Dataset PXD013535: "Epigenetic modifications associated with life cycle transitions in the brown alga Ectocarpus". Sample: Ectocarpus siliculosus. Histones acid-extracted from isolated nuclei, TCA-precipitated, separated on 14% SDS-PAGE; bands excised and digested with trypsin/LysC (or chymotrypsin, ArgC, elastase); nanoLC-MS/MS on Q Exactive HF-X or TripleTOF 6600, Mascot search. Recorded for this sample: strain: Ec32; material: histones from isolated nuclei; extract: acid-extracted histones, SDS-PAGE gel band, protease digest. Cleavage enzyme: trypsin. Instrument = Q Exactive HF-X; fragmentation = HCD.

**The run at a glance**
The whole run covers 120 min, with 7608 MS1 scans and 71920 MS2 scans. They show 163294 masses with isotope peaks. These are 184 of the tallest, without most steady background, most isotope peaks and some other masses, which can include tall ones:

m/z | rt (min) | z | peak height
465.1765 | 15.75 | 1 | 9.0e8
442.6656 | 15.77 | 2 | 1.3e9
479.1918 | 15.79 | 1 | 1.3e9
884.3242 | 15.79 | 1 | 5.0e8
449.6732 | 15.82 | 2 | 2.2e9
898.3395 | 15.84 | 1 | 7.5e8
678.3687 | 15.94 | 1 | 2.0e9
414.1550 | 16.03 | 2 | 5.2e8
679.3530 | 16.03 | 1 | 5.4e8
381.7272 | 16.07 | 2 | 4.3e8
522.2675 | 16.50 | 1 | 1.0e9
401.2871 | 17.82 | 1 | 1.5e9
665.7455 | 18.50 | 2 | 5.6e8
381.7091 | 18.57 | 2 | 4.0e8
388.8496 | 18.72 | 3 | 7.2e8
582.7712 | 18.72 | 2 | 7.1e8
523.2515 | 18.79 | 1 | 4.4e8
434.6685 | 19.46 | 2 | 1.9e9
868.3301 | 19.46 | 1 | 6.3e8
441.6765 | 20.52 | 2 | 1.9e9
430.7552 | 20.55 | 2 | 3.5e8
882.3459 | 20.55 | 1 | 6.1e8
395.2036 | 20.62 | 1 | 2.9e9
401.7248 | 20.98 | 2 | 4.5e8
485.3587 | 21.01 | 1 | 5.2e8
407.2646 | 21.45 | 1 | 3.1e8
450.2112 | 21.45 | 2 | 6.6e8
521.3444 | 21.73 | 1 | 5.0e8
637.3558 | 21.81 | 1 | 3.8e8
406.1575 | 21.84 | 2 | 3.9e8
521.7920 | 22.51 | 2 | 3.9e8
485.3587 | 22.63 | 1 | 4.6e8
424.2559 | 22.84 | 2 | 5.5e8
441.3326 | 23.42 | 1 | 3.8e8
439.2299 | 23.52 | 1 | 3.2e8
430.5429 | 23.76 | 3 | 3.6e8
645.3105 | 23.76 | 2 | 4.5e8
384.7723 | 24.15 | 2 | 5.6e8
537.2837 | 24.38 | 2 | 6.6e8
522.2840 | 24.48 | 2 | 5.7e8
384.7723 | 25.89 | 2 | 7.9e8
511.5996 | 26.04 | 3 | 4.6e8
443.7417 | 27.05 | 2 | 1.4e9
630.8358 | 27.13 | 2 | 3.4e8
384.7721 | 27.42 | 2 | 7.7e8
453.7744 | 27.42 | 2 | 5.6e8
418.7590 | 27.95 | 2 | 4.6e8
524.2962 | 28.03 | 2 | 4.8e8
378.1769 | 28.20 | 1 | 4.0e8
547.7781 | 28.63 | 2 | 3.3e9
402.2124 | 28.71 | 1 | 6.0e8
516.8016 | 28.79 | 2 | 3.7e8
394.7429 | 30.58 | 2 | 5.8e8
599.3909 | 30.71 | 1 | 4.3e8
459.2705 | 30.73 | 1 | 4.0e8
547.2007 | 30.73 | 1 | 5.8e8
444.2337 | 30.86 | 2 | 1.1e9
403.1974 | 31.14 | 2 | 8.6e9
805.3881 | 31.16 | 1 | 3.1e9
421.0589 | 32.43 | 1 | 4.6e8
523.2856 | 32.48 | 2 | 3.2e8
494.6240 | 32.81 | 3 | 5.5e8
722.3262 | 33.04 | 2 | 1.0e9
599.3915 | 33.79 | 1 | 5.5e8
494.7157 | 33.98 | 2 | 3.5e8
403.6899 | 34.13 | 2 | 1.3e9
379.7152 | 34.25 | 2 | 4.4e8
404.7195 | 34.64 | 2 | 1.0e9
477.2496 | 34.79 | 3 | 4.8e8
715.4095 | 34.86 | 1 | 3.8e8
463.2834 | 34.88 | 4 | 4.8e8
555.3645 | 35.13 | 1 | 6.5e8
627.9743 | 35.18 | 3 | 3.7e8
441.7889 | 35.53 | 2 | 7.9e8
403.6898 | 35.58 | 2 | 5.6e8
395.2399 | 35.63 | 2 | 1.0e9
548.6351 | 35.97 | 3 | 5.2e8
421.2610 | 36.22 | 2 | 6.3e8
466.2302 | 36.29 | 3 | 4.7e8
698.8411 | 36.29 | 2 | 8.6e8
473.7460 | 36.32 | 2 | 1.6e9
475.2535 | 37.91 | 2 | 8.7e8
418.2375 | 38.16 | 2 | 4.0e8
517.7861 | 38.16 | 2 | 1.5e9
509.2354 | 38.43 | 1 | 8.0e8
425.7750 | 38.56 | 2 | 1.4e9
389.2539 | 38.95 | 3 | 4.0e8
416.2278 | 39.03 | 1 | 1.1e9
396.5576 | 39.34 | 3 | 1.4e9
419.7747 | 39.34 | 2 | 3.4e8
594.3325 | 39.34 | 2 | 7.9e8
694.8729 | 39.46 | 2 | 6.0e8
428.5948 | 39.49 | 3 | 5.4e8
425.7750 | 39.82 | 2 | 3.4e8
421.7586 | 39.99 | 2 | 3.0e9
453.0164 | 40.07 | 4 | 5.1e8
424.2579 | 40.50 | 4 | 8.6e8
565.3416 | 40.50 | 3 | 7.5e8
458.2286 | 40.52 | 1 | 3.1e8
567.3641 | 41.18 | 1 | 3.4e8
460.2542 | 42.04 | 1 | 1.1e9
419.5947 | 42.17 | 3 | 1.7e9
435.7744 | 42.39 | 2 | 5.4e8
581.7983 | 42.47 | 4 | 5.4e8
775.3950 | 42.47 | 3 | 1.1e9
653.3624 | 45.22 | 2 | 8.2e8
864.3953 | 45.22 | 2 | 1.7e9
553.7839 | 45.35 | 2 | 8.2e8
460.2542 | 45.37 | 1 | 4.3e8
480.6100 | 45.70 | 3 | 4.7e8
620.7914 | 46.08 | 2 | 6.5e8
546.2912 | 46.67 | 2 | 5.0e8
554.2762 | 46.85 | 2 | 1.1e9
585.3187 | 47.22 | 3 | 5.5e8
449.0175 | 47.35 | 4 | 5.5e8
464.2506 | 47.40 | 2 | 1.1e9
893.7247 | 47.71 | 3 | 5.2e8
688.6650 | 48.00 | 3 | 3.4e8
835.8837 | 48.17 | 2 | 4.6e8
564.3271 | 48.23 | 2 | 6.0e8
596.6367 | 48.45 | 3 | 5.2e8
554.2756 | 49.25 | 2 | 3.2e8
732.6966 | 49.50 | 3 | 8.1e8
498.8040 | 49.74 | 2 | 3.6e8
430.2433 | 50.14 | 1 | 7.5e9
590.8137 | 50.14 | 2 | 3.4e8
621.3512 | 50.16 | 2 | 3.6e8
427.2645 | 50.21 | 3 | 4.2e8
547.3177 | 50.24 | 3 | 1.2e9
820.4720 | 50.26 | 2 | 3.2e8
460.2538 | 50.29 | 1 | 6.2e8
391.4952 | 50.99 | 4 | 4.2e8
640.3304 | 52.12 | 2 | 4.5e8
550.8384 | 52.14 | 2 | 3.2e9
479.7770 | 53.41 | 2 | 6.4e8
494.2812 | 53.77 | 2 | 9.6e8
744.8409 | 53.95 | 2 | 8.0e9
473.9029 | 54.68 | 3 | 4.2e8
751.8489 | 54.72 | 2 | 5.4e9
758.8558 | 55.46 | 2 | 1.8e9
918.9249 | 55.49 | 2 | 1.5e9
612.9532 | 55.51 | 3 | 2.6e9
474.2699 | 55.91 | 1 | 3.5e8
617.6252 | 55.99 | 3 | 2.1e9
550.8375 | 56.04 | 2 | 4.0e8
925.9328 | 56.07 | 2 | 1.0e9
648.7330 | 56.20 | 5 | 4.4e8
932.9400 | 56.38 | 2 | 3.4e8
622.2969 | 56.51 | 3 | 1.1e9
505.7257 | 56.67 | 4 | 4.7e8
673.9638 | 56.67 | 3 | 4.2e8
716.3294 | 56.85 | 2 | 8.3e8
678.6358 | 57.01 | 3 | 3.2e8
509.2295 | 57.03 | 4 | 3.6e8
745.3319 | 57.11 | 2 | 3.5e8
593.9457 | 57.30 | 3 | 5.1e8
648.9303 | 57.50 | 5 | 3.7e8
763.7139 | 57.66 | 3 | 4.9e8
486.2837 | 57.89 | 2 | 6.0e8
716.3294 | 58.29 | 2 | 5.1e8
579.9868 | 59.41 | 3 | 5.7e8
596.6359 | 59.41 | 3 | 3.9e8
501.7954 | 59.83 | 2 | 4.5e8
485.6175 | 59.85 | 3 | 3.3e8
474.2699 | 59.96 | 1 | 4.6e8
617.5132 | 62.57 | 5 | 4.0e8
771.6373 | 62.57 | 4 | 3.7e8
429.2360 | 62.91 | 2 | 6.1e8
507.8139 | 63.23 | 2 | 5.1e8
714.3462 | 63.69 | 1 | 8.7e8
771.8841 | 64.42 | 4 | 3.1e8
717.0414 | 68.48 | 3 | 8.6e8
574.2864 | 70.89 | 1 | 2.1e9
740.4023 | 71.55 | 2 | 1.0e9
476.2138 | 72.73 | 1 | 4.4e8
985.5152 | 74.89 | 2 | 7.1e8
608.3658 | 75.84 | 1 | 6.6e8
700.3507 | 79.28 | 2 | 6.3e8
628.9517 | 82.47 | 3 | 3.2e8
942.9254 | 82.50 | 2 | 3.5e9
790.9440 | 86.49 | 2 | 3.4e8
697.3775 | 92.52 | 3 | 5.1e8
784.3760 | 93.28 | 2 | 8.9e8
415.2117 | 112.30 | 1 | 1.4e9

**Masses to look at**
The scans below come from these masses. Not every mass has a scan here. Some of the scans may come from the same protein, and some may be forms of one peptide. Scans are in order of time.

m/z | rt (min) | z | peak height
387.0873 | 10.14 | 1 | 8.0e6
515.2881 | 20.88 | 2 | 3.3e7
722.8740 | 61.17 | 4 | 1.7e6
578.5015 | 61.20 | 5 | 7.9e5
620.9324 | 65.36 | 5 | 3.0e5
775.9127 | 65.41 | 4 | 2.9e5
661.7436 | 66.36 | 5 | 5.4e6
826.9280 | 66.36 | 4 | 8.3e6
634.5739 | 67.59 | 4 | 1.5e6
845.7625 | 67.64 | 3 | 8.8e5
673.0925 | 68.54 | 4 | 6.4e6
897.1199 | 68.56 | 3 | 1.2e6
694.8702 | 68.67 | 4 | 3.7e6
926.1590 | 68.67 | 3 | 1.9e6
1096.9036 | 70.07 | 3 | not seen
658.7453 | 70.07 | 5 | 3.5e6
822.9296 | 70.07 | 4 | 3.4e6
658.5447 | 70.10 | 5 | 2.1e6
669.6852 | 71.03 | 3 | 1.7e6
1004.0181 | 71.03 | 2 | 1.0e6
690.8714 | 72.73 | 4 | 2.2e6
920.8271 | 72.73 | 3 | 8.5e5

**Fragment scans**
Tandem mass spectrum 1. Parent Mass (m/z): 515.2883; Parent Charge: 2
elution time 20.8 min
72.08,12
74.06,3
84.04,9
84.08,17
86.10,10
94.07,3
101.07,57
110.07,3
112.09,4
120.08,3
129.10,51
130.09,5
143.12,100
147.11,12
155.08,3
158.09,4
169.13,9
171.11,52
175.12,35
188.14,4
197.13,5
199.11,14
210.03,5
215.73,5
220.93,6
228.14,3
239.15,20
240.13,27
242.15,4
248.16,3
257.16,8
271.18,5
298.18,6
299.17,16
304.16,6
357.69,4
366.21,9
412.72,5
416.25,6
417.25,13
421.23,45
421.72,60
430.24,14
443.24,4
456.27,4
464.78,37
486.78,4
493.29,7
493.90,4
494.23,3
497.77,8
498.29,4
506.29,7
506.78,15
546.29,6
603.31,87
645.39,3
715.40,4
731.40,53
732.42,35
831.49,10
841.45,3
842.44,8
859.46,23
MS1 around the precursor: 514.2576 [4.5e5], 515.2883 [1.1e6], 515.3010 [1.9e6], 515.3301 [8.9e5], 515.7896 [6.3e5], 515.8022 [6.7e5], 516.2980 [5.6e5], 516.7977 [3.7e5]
Matched peaks: 175.12 [y1 +R], 304.16 [y2 +E], 417.25 [y3 +I], 546.29 [y4 +E], 603.31 [y5 +G], 731.40 [y6 +K], 366.21 [y6^2+], 859.46 [y7 +Q], 430.24 [y7^2+], 486.78 [y8^2+ +I], 171.11 [b2 +GI], 299.17 [b3 +Q], 158.09 [y1-NH3], 357.69 [y6-NH3^2+], 841.45 [y7-H2O], 842.44 [y7-NH3], 421.23 [y7-H2O^2+], 421.72 [y7-NH3^2+], 143.12 [a2], 271.18 [a3], 242.15 [int IQ], 257.16 [int QK], 84.04 [imm E-H2O], 84.08 [imm K-NH3], 86.10 [imm L/I], 101.07 [imm Q], 112.09 [imm R-NH3]
Possible sequences:
- GIQKGEIER 0.99
Protein: Elongation factor Tu, chloroplastic (tufA, D1J725)

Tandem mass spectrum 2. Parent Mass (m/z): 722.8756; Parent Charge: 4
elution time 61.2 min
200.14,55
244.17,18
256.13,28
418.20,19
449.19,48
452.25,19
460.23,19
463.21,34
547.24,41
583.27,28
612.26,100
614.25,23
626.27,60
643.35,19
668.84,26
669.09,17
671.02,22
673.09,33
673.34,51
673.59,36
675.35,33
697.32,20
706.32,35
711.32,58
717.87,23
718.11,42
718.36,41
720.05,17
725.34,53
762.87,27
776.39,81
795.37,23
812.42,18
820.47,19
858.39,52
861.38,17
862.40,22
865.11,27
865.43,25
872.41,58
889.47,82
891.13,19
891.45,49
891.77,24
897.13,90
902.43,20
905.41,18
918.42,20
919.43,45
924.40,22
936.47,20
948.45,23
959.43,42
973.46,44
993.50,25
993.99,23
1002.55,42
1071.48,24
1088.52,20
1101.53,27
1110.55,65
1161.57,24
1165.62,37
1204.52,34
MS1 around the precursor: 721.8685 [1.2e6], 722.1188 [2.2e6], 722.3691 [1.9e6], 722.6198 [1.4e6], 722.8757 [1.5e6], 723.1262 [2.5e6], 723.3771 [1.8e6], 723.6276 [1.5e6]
Matched peaks: 418.20 [y4], 547.24 [y5 +E], 675.35 [y6 +K], 776.39 [y7 +T], 889.47 [y8 +L], 1002.55 [y9 +I], 1165.62 [y10 +Y], 812.42 [y14^2+], 936.47 [y16^2+ +TF], 993.50 [y17^2+ +N], 1110.55 [y19^2+ +PH], 897.13 [y24^3+], 673.09 [y24^4+], 200.14 [b2 +AK], 452.25 [b9^2+], 1101.53 [y19-H2O^2+], 718.36 [parent-H2O^4+], 256.13 [int PGT], 673.34 [y24^4+ isotope], 673.59 [y24^4+ 2nd isotope]
Possible sequences:
- AKPGTITPHNTFESELYILTKEEGGR 0.90
Protein: Elongation factor Tu, chloroplastic (tufA, D1J725)

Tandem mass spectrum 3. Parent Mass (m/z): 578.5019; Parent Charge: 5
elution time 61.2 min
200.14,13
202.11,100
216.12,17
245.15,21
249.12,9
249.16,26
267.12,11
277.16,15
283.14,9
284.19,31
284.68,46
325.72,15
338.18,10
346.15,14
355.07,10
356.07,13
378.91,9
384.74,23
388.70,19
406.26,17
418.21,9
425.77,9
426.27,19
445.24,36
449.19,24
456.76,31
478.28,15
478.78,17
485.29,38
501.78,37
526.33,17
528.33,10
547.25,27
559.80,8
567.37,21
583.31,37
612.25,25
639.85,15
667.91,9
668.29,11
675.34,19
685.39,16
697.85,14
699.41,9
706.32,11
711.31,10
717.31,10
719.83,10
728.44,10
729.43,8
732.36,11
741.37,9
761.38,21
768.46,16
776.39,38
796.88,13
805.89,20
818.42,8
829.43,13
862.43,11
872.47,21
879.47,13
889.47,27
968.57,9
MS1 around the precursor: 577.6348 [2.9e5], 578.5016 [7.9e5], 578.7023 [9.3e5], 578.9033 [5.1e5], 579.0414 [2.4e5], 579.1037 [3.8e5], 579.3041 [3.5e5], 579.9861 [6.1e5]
Same neutral mass as scan 2, at another charge and at about the same time. Shared peaks include scan 2's b2, y4, y5, y6, y7 and y8.
Matched peaks: 418.21 [y4], 547.25 [y5 +E], 675.34 [y6 +K], 338.18 [y6^2+], 776.39 [y7 +T], 388.70 [y7^2+], 889.47 [y8 +L], 445.24 [y8^2+], 501.78 [y9^2+ +I], 583.31 [y10^2+ +Y], 639.85 [y11^2+ +L], 200.14 [b2 +AK], 559.80 [b11^2+], 697.85 [b13^2+ +FE], 741.37 [b14^2+ +S], 805.89 [b15^2+ +E], 862.43 [b16^2+ +L], 732.36 [b14-H2O^2+], 796.88 [b15-H2O^2+]
Possible sequences:
- AKPGTITPHNTFESELYILTKEEGGR 0.90
Protein: Elongation factor Tu, chloroplastic (tufA, D1J725)

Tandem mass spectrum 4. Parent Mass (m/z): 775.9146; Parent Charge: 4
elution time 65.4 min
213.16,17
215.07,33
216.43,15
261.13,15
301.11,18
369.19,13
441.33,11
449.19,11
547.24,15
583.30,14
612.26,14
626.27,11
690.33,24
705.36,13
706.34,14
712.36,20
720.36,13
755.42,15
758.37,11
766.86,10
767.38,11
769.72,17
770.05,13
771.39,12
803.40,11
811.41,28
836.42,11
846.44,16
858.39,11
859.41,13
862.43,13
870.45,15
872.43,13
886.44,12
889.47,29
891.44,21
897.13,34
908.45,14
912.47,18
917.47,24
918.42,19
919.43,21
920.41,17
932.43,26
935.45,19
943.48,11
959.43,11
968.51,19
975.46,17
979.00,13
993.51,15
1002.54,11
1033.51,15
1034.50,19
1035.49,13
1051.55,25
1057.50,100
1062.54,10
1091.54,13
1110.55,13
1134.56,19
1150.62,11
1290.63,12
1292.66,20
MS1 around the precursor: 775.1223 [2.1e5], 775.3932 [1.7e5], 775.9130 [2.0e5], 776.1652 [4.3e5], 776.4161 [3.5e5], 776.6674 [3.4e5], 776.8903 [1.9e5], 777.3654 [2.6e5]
Compared with scan 2, this peptide measures about 212.16 Da heavier. Shared peaks include scan 2's y5, y8, y9, y17^2+, y19^2+ and y24^3+.
Matched peaks: 547.24 [y5], 889.47 [y8 +LTK], 1002.54 [y9 +I], 583.30 [y10^2+ +Y], 993.51 [y17^2+], 1110.55 [y19^2+ +PH], 897.13 [y24^3+], 213.16 [b2 +VL], 968.51 [b18^2+], 758.37 [y7-H2O], 872.43 [y8-NH3], 803.40 [y14-H2O^2+]
Possible sequences:
- VLAKPGTITPHNTFESELYILTKEEGGR 0.90
Protein: Elongation factor Tu, chloroplastic (tufA, D1J725)

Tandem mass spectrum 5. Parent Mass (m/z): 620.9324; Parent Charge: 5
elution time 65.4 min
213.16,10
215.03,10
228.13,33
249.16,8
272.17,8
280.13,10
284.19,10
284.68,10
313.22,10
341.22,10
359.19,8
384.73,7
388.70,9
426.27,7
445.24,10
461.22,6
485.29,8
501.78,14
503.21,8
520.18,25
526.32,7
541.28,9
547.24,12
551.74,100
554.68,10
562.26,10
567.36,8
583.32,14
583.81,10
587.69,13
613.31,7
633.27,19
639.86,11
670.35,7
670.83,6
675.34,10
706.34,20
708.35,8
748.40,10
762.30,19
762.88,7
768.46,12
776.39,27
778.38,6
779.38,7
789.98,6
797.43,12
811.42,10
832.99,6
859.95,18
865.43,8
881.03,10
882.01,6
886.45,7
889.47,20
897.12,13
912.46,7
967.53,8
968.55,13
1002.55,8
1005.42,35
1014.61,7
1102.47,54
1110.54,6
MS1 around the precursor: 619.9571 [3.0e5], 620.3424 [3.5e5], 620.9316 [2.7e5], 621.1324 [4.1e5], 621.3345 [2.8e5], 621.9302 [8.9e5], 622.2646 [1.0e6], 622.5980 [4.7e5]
Same neutral mass as scan 4, in a different charge state and at about the same time. Recurring here: scan 4's b2, y5, y8, y9, y19^2+ and y24^3+.
Matched peaks: 547.24 [y5], 675.34 [y6 +K], 776.39 [y7 +T], 388.70 [y7^2+], 889.47 [y8 +L], 445.24 [y8^2+], 1002.55 [y9 +I], 501.78 [y9^2+], 583.32 [y10^2+ +Y], 639.86 [y11^2+ +L], 708.35 [y18^3+], 1110.54 [y19^2+ +P], 897.12 [y24^3+], 213.16 [b2 +VL], 313.22 [int LAK], 359.19 [int TKE]
Possible sequences:
- VLAKPGTITPHNTFESELYILTKEEGGR 0.90
Protein: Elongation factor Tu, chloroplastic (tufA, D1J725)

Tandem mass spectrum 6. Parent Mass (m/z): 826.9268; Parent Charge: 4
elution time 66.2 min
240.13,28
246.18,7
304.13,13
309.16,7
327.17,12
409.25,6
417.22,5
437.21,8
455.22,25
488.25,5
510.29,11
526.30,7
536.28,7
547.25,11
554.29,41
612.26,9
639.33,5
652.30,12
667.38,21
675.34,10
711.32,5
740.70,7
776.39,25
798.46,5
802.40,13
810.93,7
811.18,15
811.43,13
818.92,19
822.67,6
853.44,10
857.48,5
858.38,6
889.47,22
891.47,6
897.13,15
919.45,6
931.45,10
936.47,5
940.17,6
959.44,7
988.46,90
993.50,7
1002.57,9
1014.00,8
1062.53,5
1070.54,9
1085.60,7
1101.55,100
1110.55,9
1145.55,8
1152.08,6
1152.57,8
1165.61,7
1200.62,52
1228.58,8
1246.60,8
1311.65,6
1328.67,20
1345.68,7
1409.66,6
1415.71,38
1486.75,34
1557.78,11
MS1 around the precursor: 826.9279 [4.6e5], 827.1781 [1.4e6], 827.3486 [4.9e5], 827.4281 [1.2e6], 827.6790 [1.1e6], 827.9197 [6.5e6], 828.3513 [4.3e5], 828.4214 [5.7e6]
Against scan 4, the neutral mass is about 204.05 Da heavier. Shared peaks include scan 4's y5, y8, y17^2+, y19^2+ and y24^3+. Shifted by that mass, divided by the ion's charge: that scan's b2 to 417.22 (b4 here), b18^2+ to 1070.54 (b20^2+ here).
Matched peaks: 547.25 [y5], 675.34 [y6 +K], 776.39 [y7 +T], 889.47 [y8 +L], 1002.57 [y9 +I], 1165.61 [y10 +Y], 936.47 [y16^2+], 993.50 [y17^2+ +N], 1110.55 [y19^2+ +PH], 740.70 [y19^3+], 897.13 [y24^3+], 304.13 [b3 +GM(ox)V], 417.22 [b4 +L], 488.25 [b5 +A], 1085.60 [b11], 1014.00 [b19^2+], 1070.54 [b20^2+ +L], 1152.08 [b21^2+ +Y], 1101.55 [y19-H2O^2+], 1152.57 [y20-NH3^2+], 240.13 [b3-CH4SO], 810.93 [parent-CH4SO^4+], 822.67 [parent-NH3^4+], 811.18 [parent-CH4SO^4+ isotope], 811.43 [parent-CH4SO^4+ 2nd isotope]
Possible sequences:
- GM(ox)VLAKPGTITPHNTFESELYILTKEEGGR 0.90
Protein: Elongation factor Tu, chloroplastic (tufA, D1J725)

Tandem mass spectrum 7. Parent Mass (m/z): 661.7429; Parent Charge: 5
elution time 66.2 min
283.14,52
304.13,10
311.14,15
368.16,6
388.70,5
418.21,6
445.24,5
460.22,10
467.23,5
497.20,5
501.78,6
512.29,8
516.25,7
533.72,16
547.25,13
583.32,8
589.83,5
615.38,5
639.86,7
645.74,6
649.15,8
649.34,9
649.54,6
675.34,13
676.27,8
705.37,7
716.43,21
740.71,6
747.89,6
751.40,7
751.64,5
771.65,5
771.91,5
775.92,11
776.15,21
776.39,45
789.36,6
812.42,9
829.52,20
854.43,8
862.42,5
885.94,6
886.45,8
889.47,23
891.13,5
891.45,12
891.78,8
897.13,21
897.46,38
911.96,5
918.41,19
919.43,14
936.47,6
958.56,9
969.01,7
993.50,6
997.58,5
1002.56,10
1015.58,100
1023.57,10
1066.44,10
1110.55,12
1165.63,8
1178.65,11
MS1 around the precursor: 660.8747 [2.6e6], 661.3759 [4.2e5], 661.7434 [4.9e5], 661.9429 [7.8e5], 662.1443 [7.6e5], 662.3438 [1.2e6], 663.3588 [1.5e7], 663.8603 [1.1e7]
The same neutral mass as scan 6, at another charge and at about the same time. Recurring here: scan 6's y8, y9, y10, y16^2+, y17^2+, y19^2+, y19^3+ and y24^3+.
Matched peaks: 418.21 [y4], 547.25 [y5 +E], 675.34 [y6 +K], 776.39 [y7 +T], 388.70 [y7^2+], 889.47 [y8 +L], 445.24 [y8^2+], 1002.56 [y9 +I], 501.78 [y9^2+], 1165.63 [y10 +Y], 583.32 [y10^2+], 639.86 [y11^2+ +L], 747.89 [y13^2+ +SE], 812.42 [y14^2+ +E], 885.94 [y15^2+ +F], 936.47 [y16^2+ +T], 993.50 [y17^2+ +N], 1110.55 [y19^2+ +PH], 740.71 [y19^3+], 897.13 [y24^3+], 304.13 [b3 +GM(ox)V], 854.43 [b9-NH3], 897.46 [b17-NH3^2+], 886.45 [y15^2+ isotope]
Possible sequences:
- GM(ox)VLAKPGTITPHNTFESELYILTKEEGGR 0.99
Protein: Elongation factor Tu, chloroplastic (tufA, D1J725)

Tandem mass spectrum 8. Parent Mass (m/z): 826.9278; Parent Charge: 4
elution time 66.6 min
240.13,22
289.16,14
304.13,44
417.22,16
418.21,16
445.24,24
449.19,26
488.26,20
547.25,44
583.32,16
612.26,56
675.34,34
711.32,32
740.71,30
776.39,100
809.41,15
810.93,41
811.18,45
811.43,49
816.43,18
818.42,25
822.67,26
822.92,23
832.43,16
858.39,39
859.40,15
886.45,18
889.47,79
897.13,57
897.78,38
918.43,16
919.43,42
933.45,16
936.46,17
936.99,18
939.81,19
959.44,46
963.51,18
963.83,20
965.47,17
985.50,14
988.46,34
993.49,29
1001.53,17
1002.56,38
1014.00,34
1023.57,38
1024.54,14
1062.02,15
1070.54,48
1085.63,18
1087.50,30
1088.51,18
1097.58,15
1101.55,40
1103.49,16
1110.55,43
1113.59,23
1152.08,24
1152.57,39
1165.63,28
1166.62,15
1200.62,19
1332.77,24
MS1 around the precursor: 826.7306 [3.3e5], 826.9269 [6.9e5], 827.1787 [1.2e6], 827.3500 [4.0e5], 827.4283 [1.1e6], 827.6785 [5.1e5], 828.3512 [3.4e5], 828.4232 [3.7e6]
Same neutral mass as scan 7, at another charge and at about the same time. Shared peaks include scan 7's y9, y10, y10^2+, y16^2+, y17^2+, y19^2+, y19^3+ and y24^3+.
Matched peaks: 289.16 [y3 +GGR], 418.21 [y4 +E], 547.25 [y5 +E], 675.34 [y6 +K], 776.39 [y7 +T], 889.47 [y8 +L], 445.24 [y8^2+], 1002.56 [y9 +I], 1165.63 [y10 +Y], 583.32 [y10^2+], 936.46 [y16^2+], 993.49 [y17^2+ +N], 1062.02 [y18^2+ +H], 1110.55 [y19^2+ +P], 740.71 [y19^3+], 897.13 [y24^3+], 939.81 [y25^3+ +K], 963.51 [y26^3+ +A], 304.13 [b3 +GM(ox)V], 417.22 [b4 +L], 488.26 [b5 +A], 1014.00 [b19^2+], 1070.54 [b20^2+ +L], 1152.08 [b21^2+ +Y], 1101.55 [y19-H2O^2+], 1152.57 [y20-NH3^2+], 240.13 [b3-CH4SO], 832.43 [b16-H2O^2+], 810.93 [parent-CH4SO^4+], 822.67 [parent-NH3^4+], 811.18 [parent-CH4SO^4+ isotope], 811.43 [parent-CH4SO^4+ 2nd isotope], 822.92 [parent-NH3^4+ isotope]
Possible sequences:
- GM(ox)VLAKPGTITPHNTFESELYILTKEEGGR 0.99
Protein: Elongation factor Tu, chloroplastic (tufA, D1J725)

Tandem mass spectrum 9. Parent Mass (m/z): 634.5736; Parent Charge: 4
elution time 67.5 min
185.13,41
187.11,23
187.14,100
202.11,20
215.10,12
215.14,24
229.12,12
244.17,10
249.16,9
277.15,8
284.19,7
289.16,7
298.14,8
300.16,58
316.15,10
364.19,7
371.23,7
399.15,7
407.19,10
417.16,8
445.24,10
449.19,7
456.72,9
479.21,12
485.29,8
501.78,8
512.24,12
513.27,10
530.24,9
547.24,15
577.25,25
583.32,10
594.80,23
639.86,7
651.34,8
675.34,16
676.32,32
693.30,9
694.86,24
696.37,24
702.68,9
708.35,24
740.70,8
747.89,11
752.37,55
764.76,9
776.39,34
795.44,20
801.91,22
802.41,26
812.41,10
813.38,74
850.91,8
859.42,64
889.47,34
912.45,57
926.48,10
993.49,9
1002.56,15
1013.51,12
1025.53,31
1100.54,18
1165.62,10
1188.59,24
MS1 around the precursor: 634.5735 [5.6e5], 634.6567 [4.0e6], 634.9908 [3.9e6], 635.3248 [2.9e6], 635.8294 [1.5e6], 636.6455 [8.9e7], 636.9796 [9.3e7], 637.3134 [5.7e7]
Relative to scan 3, the neutral mass is about 353.21 Da lighter. Recurring here: that scan's y5, y6, y7, y8, y8^2+, y9^2+, y10^2+ and y11^2+.
Matched peaks: 289.16 [y3 +GGR], 547.24 [y5 +EE], 675.34 [y6 +K], 776.39 [y7 +T], 889.47 [y8 +L], 445.24 [y8^2+], 1002.56 [y9 +I], 501.78 [y9^2+], 1165.62 [y10 +Y], 583.32 [y10^2+], 639.86 [y11^2+ +L], 747.89 [y13^2+ +SE], 812.41 [y14^2+ +E], 993.49 [y17^2+ +NTF], 708.35 [y18^3+ +H], 740.70 [y19^3+ +P], 215.14 [b2 +TI], 912.45 [b8], 187.14 [a2]
Possible sequences:
- TITPHNTFESELYILTKEEGGR 0.99
Protein: Elongation factor Tu, chloroplastic (tufA, D1J725)

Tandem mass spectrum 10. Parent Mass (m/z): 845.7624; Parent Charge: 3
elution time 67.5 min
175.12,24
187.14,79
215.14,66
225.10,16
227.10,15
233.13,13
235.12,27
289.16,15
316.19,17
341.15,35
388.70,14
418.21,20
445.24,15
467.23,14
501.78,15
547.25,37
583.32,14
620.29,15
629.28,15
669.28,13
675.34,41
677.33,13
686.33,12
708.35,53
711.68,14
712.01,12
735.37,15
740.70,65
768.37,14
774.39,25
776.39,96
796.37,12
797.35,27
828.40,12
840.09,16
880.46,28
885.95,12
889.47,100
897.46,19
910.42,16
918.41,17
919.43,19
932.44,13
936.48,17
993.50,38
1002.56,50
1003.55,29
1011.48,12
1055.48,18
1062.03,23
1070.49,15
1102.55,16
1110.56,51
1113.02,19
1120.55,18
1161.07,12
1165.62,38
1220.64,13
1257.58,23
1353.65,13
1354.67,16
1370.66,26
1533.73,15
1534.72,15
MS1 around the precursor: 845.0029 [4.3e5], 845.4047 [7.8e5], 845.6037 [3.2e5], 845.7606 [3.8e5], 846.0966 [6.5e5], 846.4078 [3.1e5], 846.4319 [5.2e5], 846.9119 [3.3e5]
The same neutral mass as scan 9, in a different charge state and at about the same time. Recurring here: that scan's y8, y8^2+, y9, y9^2+, y10, y10^2+, y17^2+ and y19^3+.
Matched peaks: 175.12 [y1 +R], 289.16 [y3 +GG], 418.21 [y4 +E], 547.25 [y5 +E], 675.34 [y6 +K], 776.39 [y7 +T], 388.70 [y7^2+], 889.47 [y8 +L], 445.24 [y8^2+], 1002.56 [y9 +I], 501.78 [y9^2+], 1165.62 [y10 +Y], 583.32 [y10^2+], 885.95 [y15^2+], 936.48 [y16^2+ +T], 993.50 [y17^2+ +N], 1062.03 [y18^2+ +H], 1110.56 [y19^2+ +P], 740.70 [y19^3+], 1161.07 [y20^2+ +T], 774.39 [y20^3+], 215.14 [b2 +TI], 316.19 [b3 +T], 1257.58 [b11], 629.28 [b11^2+], 1370.66 [b12 +L], 1533.73 [b13 +Y], 880.46 [b15^2+ +IL], 620.29 [b11-H2O^2+], 1353.65 [b12-NH3], 677.33 [b12-NH3^2+], 187.14 [a2], 840.09 [parent-NH3^3+], 235.12 [int PH]
Possible sequences:
- TITPHNTFESELYILTKEEGGR 0.99
Protein: Elongation factor Tu, chloroplastic (tufA, D1J725)

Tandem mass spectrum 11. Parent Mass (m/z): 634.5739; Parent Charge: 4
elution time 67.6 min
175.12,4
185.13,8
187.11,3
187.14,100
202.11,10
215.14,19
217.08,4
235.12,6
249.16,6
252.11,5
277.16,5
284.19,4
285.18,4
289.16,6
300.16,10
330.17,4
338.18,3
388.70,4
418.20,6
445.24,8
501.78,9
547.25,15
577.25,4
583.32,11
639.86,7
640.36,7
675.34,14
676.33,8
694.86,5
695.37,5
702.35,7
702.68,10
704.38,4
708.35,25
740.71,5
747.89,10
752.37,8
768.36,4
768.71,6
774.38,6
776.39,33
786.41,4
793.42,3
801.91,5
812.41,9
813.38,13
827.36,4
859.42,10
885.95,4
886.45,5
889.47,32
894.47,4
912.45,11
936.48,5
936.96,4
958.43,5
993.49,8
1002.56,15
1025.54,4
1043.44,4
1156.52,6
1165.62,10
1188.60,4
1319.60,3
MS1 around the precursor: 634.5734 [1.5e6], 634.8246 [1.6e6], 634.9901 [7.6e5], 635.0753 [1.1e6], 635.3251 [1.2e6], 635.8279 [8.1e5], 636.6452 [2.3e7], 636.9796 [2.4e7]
Same neutral mass as scan 10, at another charge and at about the same time. Shared peaks include scan 10's y9^2+, y10, y10^2+, y15^2+, y16^2+, y17^2+, y19^3+ and y20^3+.
Matched peaks: 175.12 [y1 +R], 289.16 [y3 +GG], 418.20 [y4 +E], 547.25 [y5 +E], 675.34 [y6 +K], 338.18 [y6^2+], 776.39 [y7 +T], 388.70 [y7^2+], 889.47 [y8 +L], 445.24 [y8^2+], 1002.56 [y9 +I], 501.78 [y9^2+], 1165.62 [y10 +Y], 583.32 [y10^2+], 639.86 [y11^2+ +L], 704.38 [y12^2+ +E], 747.89 [y13^2+ +S], 812.41 [y14^2+ +E], 885.95 [y15^2+ +F], 936.48 [y16^2+ +T], 993.49 [y17^2+ +N], 708.35 [y18^3+ +H], 740.71 [y19^3+ +P], 774.38 [y20^3+ +T], 215.14 [b2 +TI], 912.45 [b8], 768.71 [b20^3+], 695.37 [y12-H2O^2+], 187.14 [a2], 217.08 [int ES], 235.12 [int PH], 249.16 [int LY-CO], 252.11 [int HN], 277.16 [int LY], 330.17 [int SEL], 886.45 [y15^2+ isotope]
Possible sequences:
- TITPHNTFESELYILTKEEGGR 0.99
Protein: Elongation factor Tu, chloroplastic (tufA, D1J725)

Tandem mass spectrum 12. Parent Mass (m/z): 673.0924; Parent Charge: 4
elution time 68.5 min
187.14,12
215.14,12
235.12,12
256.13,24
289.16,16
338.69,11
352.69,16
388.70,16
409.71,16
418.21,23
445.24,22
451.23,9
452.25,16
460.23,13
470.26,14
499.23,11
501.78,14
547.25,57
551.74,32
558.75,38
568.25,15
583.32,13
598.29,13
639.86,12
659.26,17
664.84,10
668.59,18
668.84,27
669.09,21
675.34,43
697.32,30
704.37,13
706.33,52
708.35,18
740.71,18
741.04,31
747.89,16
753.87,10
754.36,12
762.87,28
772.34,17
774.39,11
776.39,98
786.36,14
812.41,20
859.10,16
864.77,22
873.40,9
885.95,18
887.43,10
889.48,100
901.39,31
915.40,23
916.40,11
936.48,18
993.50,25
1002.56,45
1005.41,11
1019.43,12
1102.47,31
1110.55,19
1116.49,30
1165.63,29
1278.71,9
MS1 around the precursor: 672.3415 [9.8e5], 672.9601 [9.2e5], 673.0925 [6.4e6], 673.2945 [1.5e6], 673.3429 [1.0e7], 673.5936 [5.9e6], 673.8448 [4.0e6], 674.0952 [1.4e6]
Relative to scan 11, the neutral mass is about 154.07 Da heavier. The peaks in common include that scan's y13^2+, y14^2+, y15^2+, y16^2+, y17^2+, y18^3+, y19^3+ and y20^3+.
Matched peaks: 289.16 [y3 +GGR], 418.21 [y4 +E], 547.25 [y5 +E], 675.34 [y6 +K], 776.39 [y7 +T], 388.70 [y7^2+], 889.48 [y8 +L], 445.24 [y8^2+], 1002.56 [y9 +I], 501.78 [y9^2+], 1165.63 [y10 +Y], 583.32 [y10^2+], 1278.71 [y11 +L], 639.86 [y11^2+], 747.89 [y13^2+ +SE], 812.41 [y14^2+ +E], 885.95 [y15^2+ +F], 936.48 [y16^2+ +T], 993.50 [y17^2+ +N], 708.35 [y18^3+ +H], 1110.55 [y19^2+ +P], 740.71 [y19^3+], 774.39 [y20^3+ +T], 864.77 [y23^3+ +GTI], 256.13 [b3 +PGT], 470.26 [b5 +IT], 704.37 [b7 +PH], 352.69 [b7^2+], 409.71 [b8^2+ +N], 460.23 [b9^2+ +T], 598.29 [b11^2+ +FE], 706.33 [b13^2+ +SE], 762.87 [b14^2+ +L], 452.25 [b5-H2O], 451.23 [b9-H2O^2+], 697.32 [b13-H2O^2+], 753.87 [b14-H2O^2+], 754.36 [b14-NH3^2+], 668.59 [parent-H2O^4+], 668.84 [parent-NH3^4+], 187.14 [int TI-CO], 215.14 [int TI], 235.12 [int PH], 669.09 [parent-NH3^4+ isotope], 741.04 [y19^3+ isotope]
Possible sequences:
- PGTITPHNTFESELYILTKEEGGR 0.99
Protein: Elongation factor Tu, chloroplastic (tufA, D1J725)

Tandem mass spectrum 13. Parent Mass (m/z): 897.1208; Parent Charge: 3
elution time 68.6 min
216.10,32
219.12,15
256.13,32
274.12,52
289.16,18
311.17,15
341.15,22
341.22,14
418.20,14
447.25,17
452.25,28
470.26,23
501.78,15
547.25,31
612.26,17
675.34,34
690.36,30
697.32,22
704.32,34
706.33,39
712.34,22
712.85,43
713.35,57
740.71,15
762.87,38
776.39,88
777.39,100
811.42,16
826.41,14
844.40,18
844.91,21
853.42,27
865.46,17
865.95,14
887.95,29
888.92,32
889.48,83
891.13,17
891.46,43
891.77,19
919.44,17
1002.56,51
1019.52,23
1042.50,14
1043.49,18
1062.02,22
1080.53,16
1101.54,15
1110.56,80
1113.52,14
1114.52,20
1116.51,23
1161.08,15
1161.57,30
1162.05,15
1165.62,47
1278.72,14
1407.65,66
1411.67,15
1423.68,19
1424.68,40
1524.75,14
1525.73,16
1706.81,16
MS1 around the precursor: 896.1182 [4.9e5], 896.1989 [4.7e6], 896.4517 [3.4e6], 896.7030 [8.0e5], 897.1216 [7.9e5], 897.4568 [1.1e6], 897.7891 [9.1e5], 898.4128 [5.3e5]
Same neutral mass as scan 12, in a different charge state and at about the same time. The peaks in common include that scan's y5, y6, y7, y8, y9, y9^2+, y10 and y19^2+.
Matched peaks: 289.16 [y3 +GGR], 418.20 [y4 +E], 547.25 [y5 +E], 675.34 [y6 +K], 776.39 [y7 +T], 889.48 [y8 +L], 1002.56 [y9 +I], 501.78 [y9^2+], 1165.62 [y10 +Y], 1062.02 [y18^2+], 1110.56 [y19^2+ +P], 1161.08 [y20^2+ +T], 256.13 [b3 +PGT], 470.26 [b5 +IT], 706.33 [b13^2+], 1524.75 [b14 +L], 762.87 [b14^2+], 844.40 [b15^2+ +Y], 1101.54 [y19-H2O^2+], 452.25 [b5-H2O], 697.32 [b13-H2O^2+], 216.10 [int NT], 844.91 [b15^2+ isotope], 1161.57 [y20^2+ isotope]
Possible sequences:
- PGTITPHNTFESELYILTKEEGGR 0.99
Protein: Elongation factor Tu, chloroplastic (tufA, D1J725)

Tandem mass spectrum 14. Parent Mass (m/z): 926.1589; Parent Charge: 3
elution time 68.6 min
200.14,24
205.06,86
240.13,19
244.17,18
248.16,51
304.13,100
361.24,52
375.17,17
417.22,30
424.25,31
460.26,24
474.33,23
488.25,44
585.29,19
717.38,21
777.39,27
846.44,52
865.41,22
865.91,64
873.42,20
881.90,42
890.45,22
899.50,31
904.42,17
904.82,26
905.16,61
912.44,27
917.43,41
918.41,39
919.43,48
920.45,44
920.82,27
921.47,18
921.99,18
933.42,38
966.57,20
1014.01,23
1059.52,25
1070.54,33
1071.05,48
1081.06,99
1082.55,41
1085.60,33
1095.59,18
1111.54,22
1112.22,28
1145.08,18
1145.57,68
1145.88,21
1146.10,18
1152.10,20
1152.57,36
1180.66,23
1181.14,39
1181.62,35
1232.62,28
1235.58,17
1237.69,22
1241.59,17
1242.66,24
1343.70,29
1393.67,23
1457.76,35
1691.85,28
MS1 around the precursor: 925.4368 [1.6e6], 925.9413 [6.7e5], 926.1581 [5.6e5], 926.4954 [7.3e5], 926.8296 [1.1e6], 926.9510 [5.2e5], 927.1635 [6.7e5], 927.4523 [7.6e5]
Relative to scan 6, the neutral mass is about 528.22 Da lighter. The peaks in common include scan 6's b3, b4, b5, b11, b19^2+ and b20^2+. Shifted by that mass, divided by the ion's charge: scan 6's y7 to 248.16 (y2 here), y8 to 361.24 (y3 here), y19^2+ to 846.44 (y14^2+ here).
Matched peaks: 248.16 [y2 +TK], 361.24 [y3 +L], 474.33 [y4 +I], 1095.59 [y9], 1242.66 [y10 +F], 1343.70 [y11 +T], 1457.76 [y12 +N], 1691.85 [y14 +PH], 846.44 [y14^2+], 1081.06 [y19^2+], 205.06 [b2 +GM(ox)], 304.13 [b3 +V], 417.22 [b4 +L], 488.25 [b5 +A], 1085.60 [b11], 717.38 [b14^2+ +PHN], 1014.01 [b19^2+], 1070.54 [b20^2+ +L], 240.13 [b3-CH4SO], 424.25 [b5-CH4SO], 1071.05 [b20^2+ isotope]
Possible sequences:
- GM(ox)VLAKPGTITPHNTFESELYILTK 0.99
Protein: Elongation factor Tu, chloroplastic (tufA, D1J725)

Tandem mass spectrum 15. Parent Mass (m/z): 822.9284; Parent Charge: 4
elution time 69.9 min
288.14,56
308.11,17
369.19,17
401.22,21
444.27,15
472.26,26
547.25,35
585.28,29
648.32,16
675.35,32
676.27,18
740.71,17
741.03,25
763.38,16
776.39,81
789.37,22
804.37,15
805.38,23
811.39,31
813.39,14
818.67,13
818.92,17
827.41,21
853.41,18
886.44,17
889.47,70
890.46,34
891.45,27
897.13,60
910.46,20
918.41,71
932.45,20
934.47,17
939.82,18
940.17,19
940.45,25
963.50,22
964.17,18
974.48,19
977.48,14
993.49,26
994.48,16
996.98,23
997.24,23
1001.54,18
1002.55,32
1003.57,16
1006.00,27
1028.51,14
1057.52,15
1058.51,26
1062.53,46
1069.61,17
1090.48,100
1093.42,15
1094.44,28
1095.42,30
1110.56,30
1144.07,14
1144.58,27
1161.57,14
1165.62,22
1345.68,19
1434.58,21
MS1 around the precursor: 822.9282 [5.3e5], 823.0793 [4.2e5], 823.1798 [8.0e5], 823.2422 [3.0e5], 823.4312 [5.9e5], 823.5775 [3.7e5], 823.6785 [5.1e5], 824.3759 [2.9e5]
Relative to scan 6, this peptide measures about 15.99 Da lighter. Recurring here: that scan's y7, y8, y9, y10, y17^2+, y19^2+, y19^3+ and y24^3+. Moved by the same mass, divided by the ion's charge: that scan's b3 to 288.14, b4 to 401.22, b5 to 472.26, b11 to 1069.61, b19^2+ to 1006.00.
Matched peaks: 547.25 [y5], 675.35 [y6 +K], 776.39 [y7 +T], 889.47 [y8 +L], 1002.55 [y9 +I], 1165.62 [y10 +Y], 993.49 [y17^2+], 1110.56 [y19^2+ +PH], 740.71 [y19^3+], 897.13 [y24^3+], 939.82 [y25^3+ +K], 963.50 [y26^3+ +A], 288.14 [b3 +GMV], 401.22 [b4 +L], 472.26 [b5 +A], 1069.61 [b11], 1006.00 [b19^2+], 1062.53 [b20^2+ +L], 1144.07 [b21^2+ +Y], 996.98 [b19-H2O^2+], 444.27 [a5], 818.67 [parent-NH3^4+], 818.92 [parent-NH3^4+ isotope], 1144.58 [b21^2+ isotope]
Possible sequences:
- GMVLAKPGTITPHNTFESELYILTKEEGGR 0.90
Protein: Elongation factor Tu, chloroplastic (tufA, D1J725)

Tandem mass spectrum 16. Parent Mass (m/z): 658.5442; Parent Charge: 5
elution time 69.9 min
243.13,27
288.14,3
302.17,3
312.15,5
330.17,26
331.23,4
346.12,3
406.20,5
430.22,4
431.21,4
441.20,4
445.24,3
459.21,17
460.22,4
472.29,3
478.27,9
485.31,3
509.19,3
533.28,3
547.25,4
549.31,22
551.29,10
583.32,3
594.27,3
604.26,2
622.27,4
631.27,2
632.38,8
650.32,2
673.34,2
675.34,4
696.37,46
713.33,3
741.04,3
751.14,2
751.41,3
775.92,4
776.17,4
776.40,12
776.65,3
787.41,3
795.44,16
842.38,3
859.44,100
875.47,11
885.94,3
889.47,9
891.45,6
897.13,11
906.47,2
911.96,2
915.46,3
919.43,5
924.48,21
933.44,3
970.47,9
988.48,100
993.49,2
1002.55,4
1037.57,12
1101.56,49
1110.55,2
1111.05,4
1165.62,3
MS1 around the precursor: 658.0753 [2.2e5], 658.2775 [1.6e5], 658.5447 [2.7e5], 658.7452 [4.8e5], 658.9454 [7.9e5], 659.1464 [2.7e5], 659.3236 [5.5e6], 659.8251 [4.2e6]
The same neutral mass as scan 15, at another charge and at about the same time. The peaks in common include scan 15's y6, y7, y8, y9, y10, y17^2+, y19^2+ and y24^3+.
Matched peaks: 547.25 [y5], 675.34 [y6 +K], 776.40 [y7 +T], 889.47 [y8 +L], 445.24 [y8^2+], 1002.55 [y9 +I], 1165.62 [y10 +Y], 583.32 [y10^2+], 885.94 [y15^2+], 993.49 [y17^2+ +NT], 1110.55 [y19^2+ +PH], 897.13 [y24^3+], 288.14 [b3 +GMV], 1101.56 [y19-H2O^2+], 751.41 [b15-NH3^2+], 1111.05 [y19^2+ isotope]
Possible sequences:
- GMVLAKPGTITPHNTFESELYILTKEEGGR 0.90
Protein: Elongation factor Tu, chloroplastic (tufA, D1J725)
Apparently also in the isolation window: SEIEYFAM(ox)LAK (2+), giving 330.17 [b3], 331.23 [y3], 459.21 [b4], 478.27 [y4], 549.31 [y5], 622.27 [b5], 696.37 [y6], 859.44 [y7], 988.48 [y8]

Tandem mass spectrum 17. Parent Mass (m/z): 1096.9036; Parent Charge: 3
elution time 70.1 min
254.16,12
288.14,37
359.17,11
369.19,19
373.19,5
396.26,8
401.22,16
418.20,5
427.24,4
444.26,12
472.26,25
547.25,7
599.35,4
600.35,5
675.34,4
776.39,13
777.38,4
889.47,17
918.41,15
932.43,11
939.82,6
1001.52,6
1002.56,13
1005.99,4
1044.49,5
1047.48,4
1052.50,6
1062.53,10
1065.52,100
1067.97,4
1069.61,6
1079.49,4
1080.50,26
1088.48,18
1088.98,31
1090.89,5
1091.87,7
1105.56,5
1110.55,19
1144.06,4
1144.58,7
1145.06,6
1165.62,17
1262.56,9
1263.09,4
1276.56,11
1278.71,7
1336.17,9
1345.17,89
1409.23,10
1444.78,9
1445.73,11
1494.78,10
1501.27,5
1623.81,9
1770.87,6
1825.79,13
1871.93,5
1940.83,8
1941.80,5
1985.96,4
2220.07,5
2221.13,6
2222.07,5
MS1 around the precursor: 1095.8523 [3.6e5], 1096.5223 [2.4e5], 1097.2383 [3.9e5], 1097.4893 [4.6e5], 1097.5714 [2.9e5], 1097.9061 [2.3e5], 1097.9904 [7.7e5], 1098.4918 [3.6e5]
Same neutral mass as scan 16, in a different charge state and at about the same time. Shared peaks include scan 16's b3, y5, y6, y7, y8, y9, y10 and y19^2+.
Matched peaks: 418.20 [y4], 547.25 [y5 +E], 675.34 [y6 +K], 776.39 [y7 +T], 889.47 [y8 +L], 1002.56 [y9 +I], 1165.62 [y10 +Y], 1278.71 [y11 +L], 1494.78 [y13 +SE], 1623.81 [y14 +E], 1770.87 [y15 +F], 1871.93 [y16 +T], 1985.96 [y17 +N], 2220.07 [y19 +PH], 1110.55 [y19^2+], 1345.17 [y24^2+], 1409.23 [y25^2+ +K], 1501.27 [y27^2+ +LA], 288.14 [b3 +GMV], 401.22 [b4 +L], 472.26 [b5 +A], 600.35 [b6 +K], 1069.61 [b11], 1005.99 [b19^2+], 1062.53 [b20^2+ +L], 1144.06 [b21^2+ +Y], 1336.17 [y24-H2O^2+], 444.26 [a5], 1090.89 [parent-H2O^3+]
Possible sequences:
- GMVLAKPGTITPHNTFESELYILTKEEGGR 0.99
Protein: Elongation factor Tu, chloroplastic (tufA, D1J725)

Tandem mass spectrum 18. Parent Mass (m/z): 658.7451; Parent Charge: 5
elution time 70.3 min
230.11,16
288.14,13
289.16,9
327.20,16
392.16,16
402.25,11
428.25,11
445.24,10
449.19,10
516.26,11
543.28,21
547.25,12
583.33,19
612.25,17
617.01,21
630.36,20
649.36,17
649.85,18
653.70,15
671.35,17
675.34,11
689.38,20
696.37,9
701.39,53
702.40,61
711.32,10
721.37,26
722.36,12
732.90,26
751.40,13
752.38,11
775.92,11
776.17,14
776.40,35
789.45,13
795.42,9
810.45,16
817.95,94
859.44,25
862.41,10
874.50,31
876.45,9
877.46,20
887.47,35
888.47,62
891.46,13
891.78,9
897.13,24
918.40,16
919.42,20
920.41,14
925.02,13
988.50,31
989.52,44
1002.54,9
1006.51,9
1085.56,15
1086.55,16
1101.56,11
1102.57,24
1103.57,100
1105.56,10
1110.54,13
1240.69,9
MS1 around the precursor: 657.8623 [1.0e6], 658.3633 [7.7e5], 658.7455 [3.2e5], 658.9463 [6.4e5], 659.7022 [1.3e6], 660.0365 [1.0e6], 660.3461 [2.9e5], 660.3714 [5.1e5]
Matched peaks: 289.16 [y3 +GGR], 547.25 [y5 +EE], 675.34 [y6 +K], 776.40 [y7 +T], 445.24 [y8^2+ +L], 1002.54 [y9 +I], 1110.54 [y19^2+], 897.13 [y24^3+], 288.14 [b3 +GMV], 1101.56 [y19-H2O^2+], 583.33 [b6-NH3], 751.40 [b15-NH3^2+]
Possible sequences:
- GMVLAKPGTITPHNTFESELYILTKEEGGR with an M+1 precursor 0.90
Protein: Elongation factor Tu, chloroplastic (tufA, D1J725)

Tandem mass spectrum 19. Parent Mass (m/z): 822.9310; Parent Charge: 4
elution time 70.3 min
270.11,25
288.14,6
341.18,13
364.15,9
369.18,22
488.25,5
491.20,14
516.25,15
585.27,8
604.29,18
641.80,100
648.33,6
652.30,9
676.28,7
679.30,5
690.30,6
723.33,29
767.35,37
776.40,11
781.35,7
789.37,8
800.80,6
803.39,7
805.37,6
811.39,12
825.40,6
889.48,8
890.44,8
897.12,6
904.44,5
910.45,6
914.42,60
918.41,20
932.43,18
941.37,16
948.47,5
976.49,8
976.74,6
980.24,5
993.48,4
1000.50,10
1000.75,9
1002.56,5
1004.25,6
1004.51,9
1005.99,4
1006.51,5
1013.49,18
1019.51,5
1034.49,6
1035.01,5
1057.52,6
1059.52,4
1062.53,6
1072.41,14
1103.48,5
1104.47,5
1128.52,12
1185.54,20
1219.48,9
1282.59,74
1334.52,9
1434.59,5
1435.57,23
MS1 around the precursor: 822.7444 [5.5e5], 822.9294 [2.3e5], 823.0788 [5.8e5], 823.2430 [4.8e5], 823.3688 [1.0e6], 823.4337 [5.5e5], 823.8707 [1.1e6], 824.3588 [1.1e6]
The same neutral mass as scan 17, in a different charge state and at about the same time. Recurring here: scan 17's b3, b19^2+, b20^2+, y7, y8 and y9.
Matched peaks: 776.40 [y7], 889.48 [y8 +L], 1002.56 [y9 +I], 993.48 [y17^2+], 897.12 [y24^3+], 288.14 [b3 +GMV], 1005.99 [b19^2+], 1062.53 [b20^2+ +L]
Possible sequences:
- GMVLAKPGTITPHNTFESELYILTKEEGGR 0.90
Protein: Elongation factor Tu, chloroplastic (tufA, D1J725)

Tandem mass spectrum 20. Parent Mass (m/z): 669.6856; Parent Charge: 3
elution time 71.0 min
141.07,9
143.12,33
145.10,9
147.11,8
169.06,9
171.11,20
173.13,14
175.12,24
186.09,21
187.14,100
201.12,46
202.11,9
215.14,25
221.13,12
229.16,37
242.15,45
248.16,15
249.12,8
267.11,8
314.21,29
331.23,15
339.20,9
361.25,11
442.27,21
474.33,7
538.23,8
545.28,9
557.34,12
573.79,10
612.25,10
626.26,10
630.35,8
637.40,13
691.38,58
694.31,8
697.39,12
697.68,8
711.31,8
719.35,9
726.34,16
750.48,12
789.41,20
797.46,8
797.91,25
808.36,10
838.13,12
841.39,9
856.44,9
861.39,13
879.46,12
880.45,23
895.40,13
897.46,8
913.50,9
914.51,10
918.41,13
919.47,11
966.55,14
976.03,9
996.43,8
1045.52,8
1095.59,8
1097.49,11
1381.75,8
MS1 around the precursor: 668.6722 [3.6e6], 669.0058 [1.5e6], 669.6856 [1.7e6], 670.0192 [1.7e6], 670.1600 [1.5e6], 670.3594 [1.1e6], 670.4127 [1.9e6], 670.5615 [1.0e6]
Against scan 9, the neutral mass is about 528.23 Da lighter. Shared peaks include that scan's b2. Moved by the same mass: scan 9's y6 to 147.11 (y1 here), y7 to 248.16 (y2 here), y8 to 361.25 (y3 here), y9 to 474.33 (y4 here), y10 to 637.40 (y5 here).
Matched peaks: 147.11 [y1 +K], 248.16 [y2 +T], 361.25 [y3 +L], 474.33 [y4 +I], 637.40 [y5 +Y], 750.48 [y6 +L], 966.55 [y8 +SE], 1095.59 [y9 +E], 797.91 [y13^2+], 215.14 [b2 +TI], 880.45 [b15^2+], 229.16 [y4-NH3^2+], 789.41 [y13-NH3^2+], 187.14 [a2]
Possible sequences:
- TITPHNTFESELYILTK 0.99
Protein: Elongation factor Tu, chloroplastic (tufA, D1J725)

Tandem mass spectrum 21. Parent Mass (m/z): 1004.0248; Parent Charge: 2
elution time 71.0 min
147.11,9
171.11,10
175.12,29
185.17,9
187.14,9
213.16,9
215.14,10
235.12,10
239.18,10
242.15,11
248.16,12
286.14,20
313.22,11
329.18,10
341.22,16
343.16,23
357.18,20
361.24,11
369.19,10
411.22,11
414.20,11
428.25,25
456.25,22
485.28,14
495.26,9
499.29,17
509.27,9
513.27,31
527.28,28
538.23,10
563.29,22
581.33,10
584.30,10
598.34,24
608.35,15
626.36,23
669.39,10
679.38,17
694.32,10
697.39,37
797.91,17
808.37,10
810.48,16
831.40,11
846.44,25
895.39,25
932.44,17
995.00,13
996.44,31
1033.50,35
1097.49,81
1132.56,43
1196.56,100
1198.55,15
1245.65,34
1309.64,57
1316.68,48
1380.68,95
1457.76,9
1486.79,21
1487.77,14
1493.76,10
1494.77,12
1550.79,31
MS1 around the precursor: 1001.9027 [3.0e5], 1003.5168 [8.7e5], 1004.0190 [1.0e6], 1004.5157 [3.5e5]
Same neutral mass as scan 20, in a different charge state and at about the same time. Shared peaks include that scan's b2, y1, y2, y3 and y13^2+.
Matched peaks: 147.11 [y1 +K], 248.16 [y2 +T], 361.24 [y3 +L], 1457.76 [y12], 797.91 [y13^2+ +H], 846.44 [y14^2+ +P], 215.14 [b2 +TI], 187.14 [a2]
Possible sequences:
- TITPHNTFESELYILTK 0.65
- another sequence or form 0.35
Protein: Elongation factor Tu, chloroplastic (tufA, D1J725), if the peptide is right

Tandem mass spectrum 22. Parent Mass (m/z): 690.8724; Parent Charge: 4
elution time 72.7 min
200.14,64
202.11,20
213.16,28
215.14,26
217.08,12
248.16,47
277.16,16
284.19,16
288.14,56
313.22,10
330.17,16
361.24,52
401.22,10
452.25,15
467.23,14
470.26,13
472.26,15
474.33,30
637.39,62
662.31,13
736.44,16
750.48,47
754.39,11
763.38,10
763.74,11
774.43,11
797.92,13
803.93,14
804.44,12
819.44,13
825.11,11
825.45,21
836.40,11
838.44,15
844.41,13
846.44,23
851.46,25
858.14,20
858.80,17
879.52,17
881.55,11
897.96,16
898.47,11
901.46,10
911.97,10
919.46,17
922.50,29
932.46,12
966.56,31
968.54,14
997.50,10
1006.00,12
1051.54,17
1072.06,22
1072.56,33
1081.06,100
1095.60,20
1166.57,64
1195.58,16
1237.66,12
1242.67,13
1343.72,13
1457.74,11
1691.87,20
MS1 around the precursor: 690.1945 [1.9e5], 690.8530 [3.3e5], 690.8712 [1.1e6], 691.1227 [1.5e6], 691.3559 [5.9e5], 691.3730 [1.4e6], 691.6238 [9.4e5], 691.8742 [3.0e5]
Against scan 14, this peptide measures about 15.99 Da lighter. Shared peaks include that scan's y4, y9, y10, y11, y12, y14, y14^2+ and y19^2+. Shifted by that mass, divided by the ion's charge: scan 14's b3 to 288.14, b4 to 401.22, b5 to 472.26, b19^2+ to 1006.00.
Matched peaks: 248.16 [y2 +TK], 361.24 [y3 +L], 474.33 [y4 +I], 637.39 [y5 +Y], 750.48 [y6 +L], 879.52 [y7 +E], 966.56 [y8 +S], 1095.60 [y9 +E], 1242.67 [y10 +F], 1343.72 [y11 +T], 1457.74 [y12 +N], 797.92 [y13^2+ +H], 1691.87 [y14 +P], 846.44 [y14^2+], 1081.06 [y19^2+], 763.74 [y20^3+ +K], 825.11 [y22^3+ +LA], 858.14 [y23^3+ +V], 288.14 [b3 +GMV], 401.22 [b4 +L], 472.26 [b5 +A], 968.54 [b10], 897.96 [b17^2+], 1006.00 [b19^2+ +SE], 838.44 [b23^3+], 1072.06 [y19-H2O^2+], 1072.56 [y19-NH3^2+], 932.46 [b18-H2O^2+], 997.50 [b19-NH3^2+], 200.14 [int AK], 213.16 [int VL], 217.08 [int ES], 277.16 [int LY], 313.22 [int LAK], 470.26 [int PGTIT], 825.45 [y22^3+ isotope]
Possible sequences:
- GMVLAKPGTITPHNTFESELYILTK 0.99
Protein: Elongation factor Tu, chloroplastic (tufA, D1J725)
Apparently also in the isolation window: TLDEADSLTFLR (2+), giving 215.14 [b2], 330.17 [b3], 851.46 [y7], 922.50 [y8], 1051.54 [y9], 1166.57 [y10]

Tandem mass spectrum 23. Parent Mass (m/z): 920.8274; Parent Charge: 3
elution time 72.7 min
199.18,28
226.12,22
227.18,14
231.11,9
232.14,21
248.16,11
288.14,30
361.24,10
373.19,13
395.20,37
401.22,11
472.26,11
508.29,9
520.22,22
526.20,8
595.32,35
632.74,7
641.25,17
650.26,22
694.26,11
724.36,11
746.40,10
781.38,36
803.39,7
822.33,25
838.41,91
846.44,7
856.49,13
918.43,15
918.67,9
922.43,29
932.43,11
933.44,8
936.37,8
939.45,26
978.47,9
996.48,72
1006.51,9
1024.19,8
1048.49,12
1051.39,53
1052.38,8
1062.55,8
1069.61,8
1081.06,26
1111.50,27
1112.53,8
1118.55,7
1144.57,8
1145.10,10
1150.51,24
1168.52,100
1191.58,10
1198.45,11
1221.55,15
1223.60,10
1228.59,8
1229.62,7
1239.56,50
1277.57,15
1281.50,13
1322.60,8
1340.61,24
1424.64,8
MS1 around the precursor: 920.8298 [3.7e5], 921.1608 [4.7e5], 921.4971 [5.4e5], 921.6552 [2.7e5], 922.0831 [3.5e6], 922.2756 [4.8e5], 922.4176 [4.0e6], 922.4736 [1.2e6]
The same neutral mass as scan 22, at another charge and at about the same time. Shared peaks include that scan's b3, b4, b5, y2, y3, y14^2+ and y19^2+.
Matched peaks: 248.16 [y2 +TK], 361.24 [y3 +L], 846.44 [y14^2+], 1081.06 [y19^2+], 1145.10 [y20^2+ +K], 288.14 [b3 +GMV], 401.22 [b4 +L], 472.26 [b5 +A], 1069.61 [b11], 1062.55 [b20^2+]
Possible sequences:
- GMVLAKPGTITPHNTFESELYILTK 0.90
Protein: Elongation factor Tu, chloroplastic (tufA, D1J725)

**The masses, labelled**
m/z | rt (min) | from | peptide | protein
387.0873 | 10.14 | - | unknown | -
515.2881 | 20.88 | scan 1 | GIQKGEIER | tufA
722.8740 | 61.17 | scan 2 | AKPGTITPHNTFESELYILTKEEGGR | tufA
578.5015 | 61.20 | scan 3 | AKPGTITPHNTFESELYILTKEEGGR | tufA
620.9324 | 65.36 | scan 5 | VLAKPGTITPHNTFESELYILTKEEGGR | tufA
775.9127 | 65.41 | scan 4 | VLAKPGTITPHNTFESELYILTKEEGGR | tufA
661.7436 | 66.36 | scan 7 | GM(ox)VLAKPGTITPHNTFESELYILTKEEGGR | tufA
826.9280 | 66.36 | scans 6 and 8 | GM(ox)VLAKPGTITPHNTFESELYILTKEEGGR | tufA
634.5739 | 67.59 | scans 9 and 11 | TITPHNTFESELYILTKEEGGR | tufA
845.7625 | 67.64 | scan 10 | TITPHNTFESELYILTKEEGGR | tufA
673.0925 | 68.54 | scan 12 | PGTITPHNTFESELYILTKEEGGR | tufA
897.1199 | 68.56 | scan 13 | PGTITPHNTFESELYILTKEEGGR | tufA
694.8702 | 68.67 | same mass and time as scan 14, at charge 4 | GM(ox)VLAKPGTITPHNTFESELYILTK | tufA
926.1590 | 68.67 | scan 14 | GM(ox)VLAKPGTITPHNTFESELYILTK | tufA
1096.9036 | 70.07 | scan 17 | GMVLAKPGTITPHNTFESELYILTKEEGGR | tufA
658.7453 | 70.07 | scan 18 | GMVLAKPGTITPHNTFESELYILTKEEGGR with an M+1 precursor | tufA
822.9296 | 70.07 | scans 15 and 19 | GMVLAKPGTITPHNTFESELYILTKEEGGR | tufA
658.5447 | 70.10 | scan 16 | GMVLAKPGTITPHNTFESELYILTKEEGGR | tufA
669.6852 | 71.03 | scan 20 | TITPHNTFESELYILTK | tufA
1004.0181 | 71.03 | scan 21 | TITPHNTFESELYILTK (uncertain) | tufA, if the peptide is right
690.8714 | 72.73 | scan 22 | GMVLAKPGTITPHNTFESELYILTK | tufA
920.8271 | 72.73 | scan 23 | GMVLAKPGTITPHNTFESELYILTK | tufA

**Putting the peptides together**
- Scans 1, 2, 3, 4, 5, 6, 7, 8, 9, 10, 11, 12, 13, 14, 15, 16, 17, 18, 19, 20, 22 and 23: 8 peptides of Elongation factor Tu, chloroplastic (tufA, D1J725). These scans cover residues 291-329 of its 409 residues. Scan 21 may belong here too.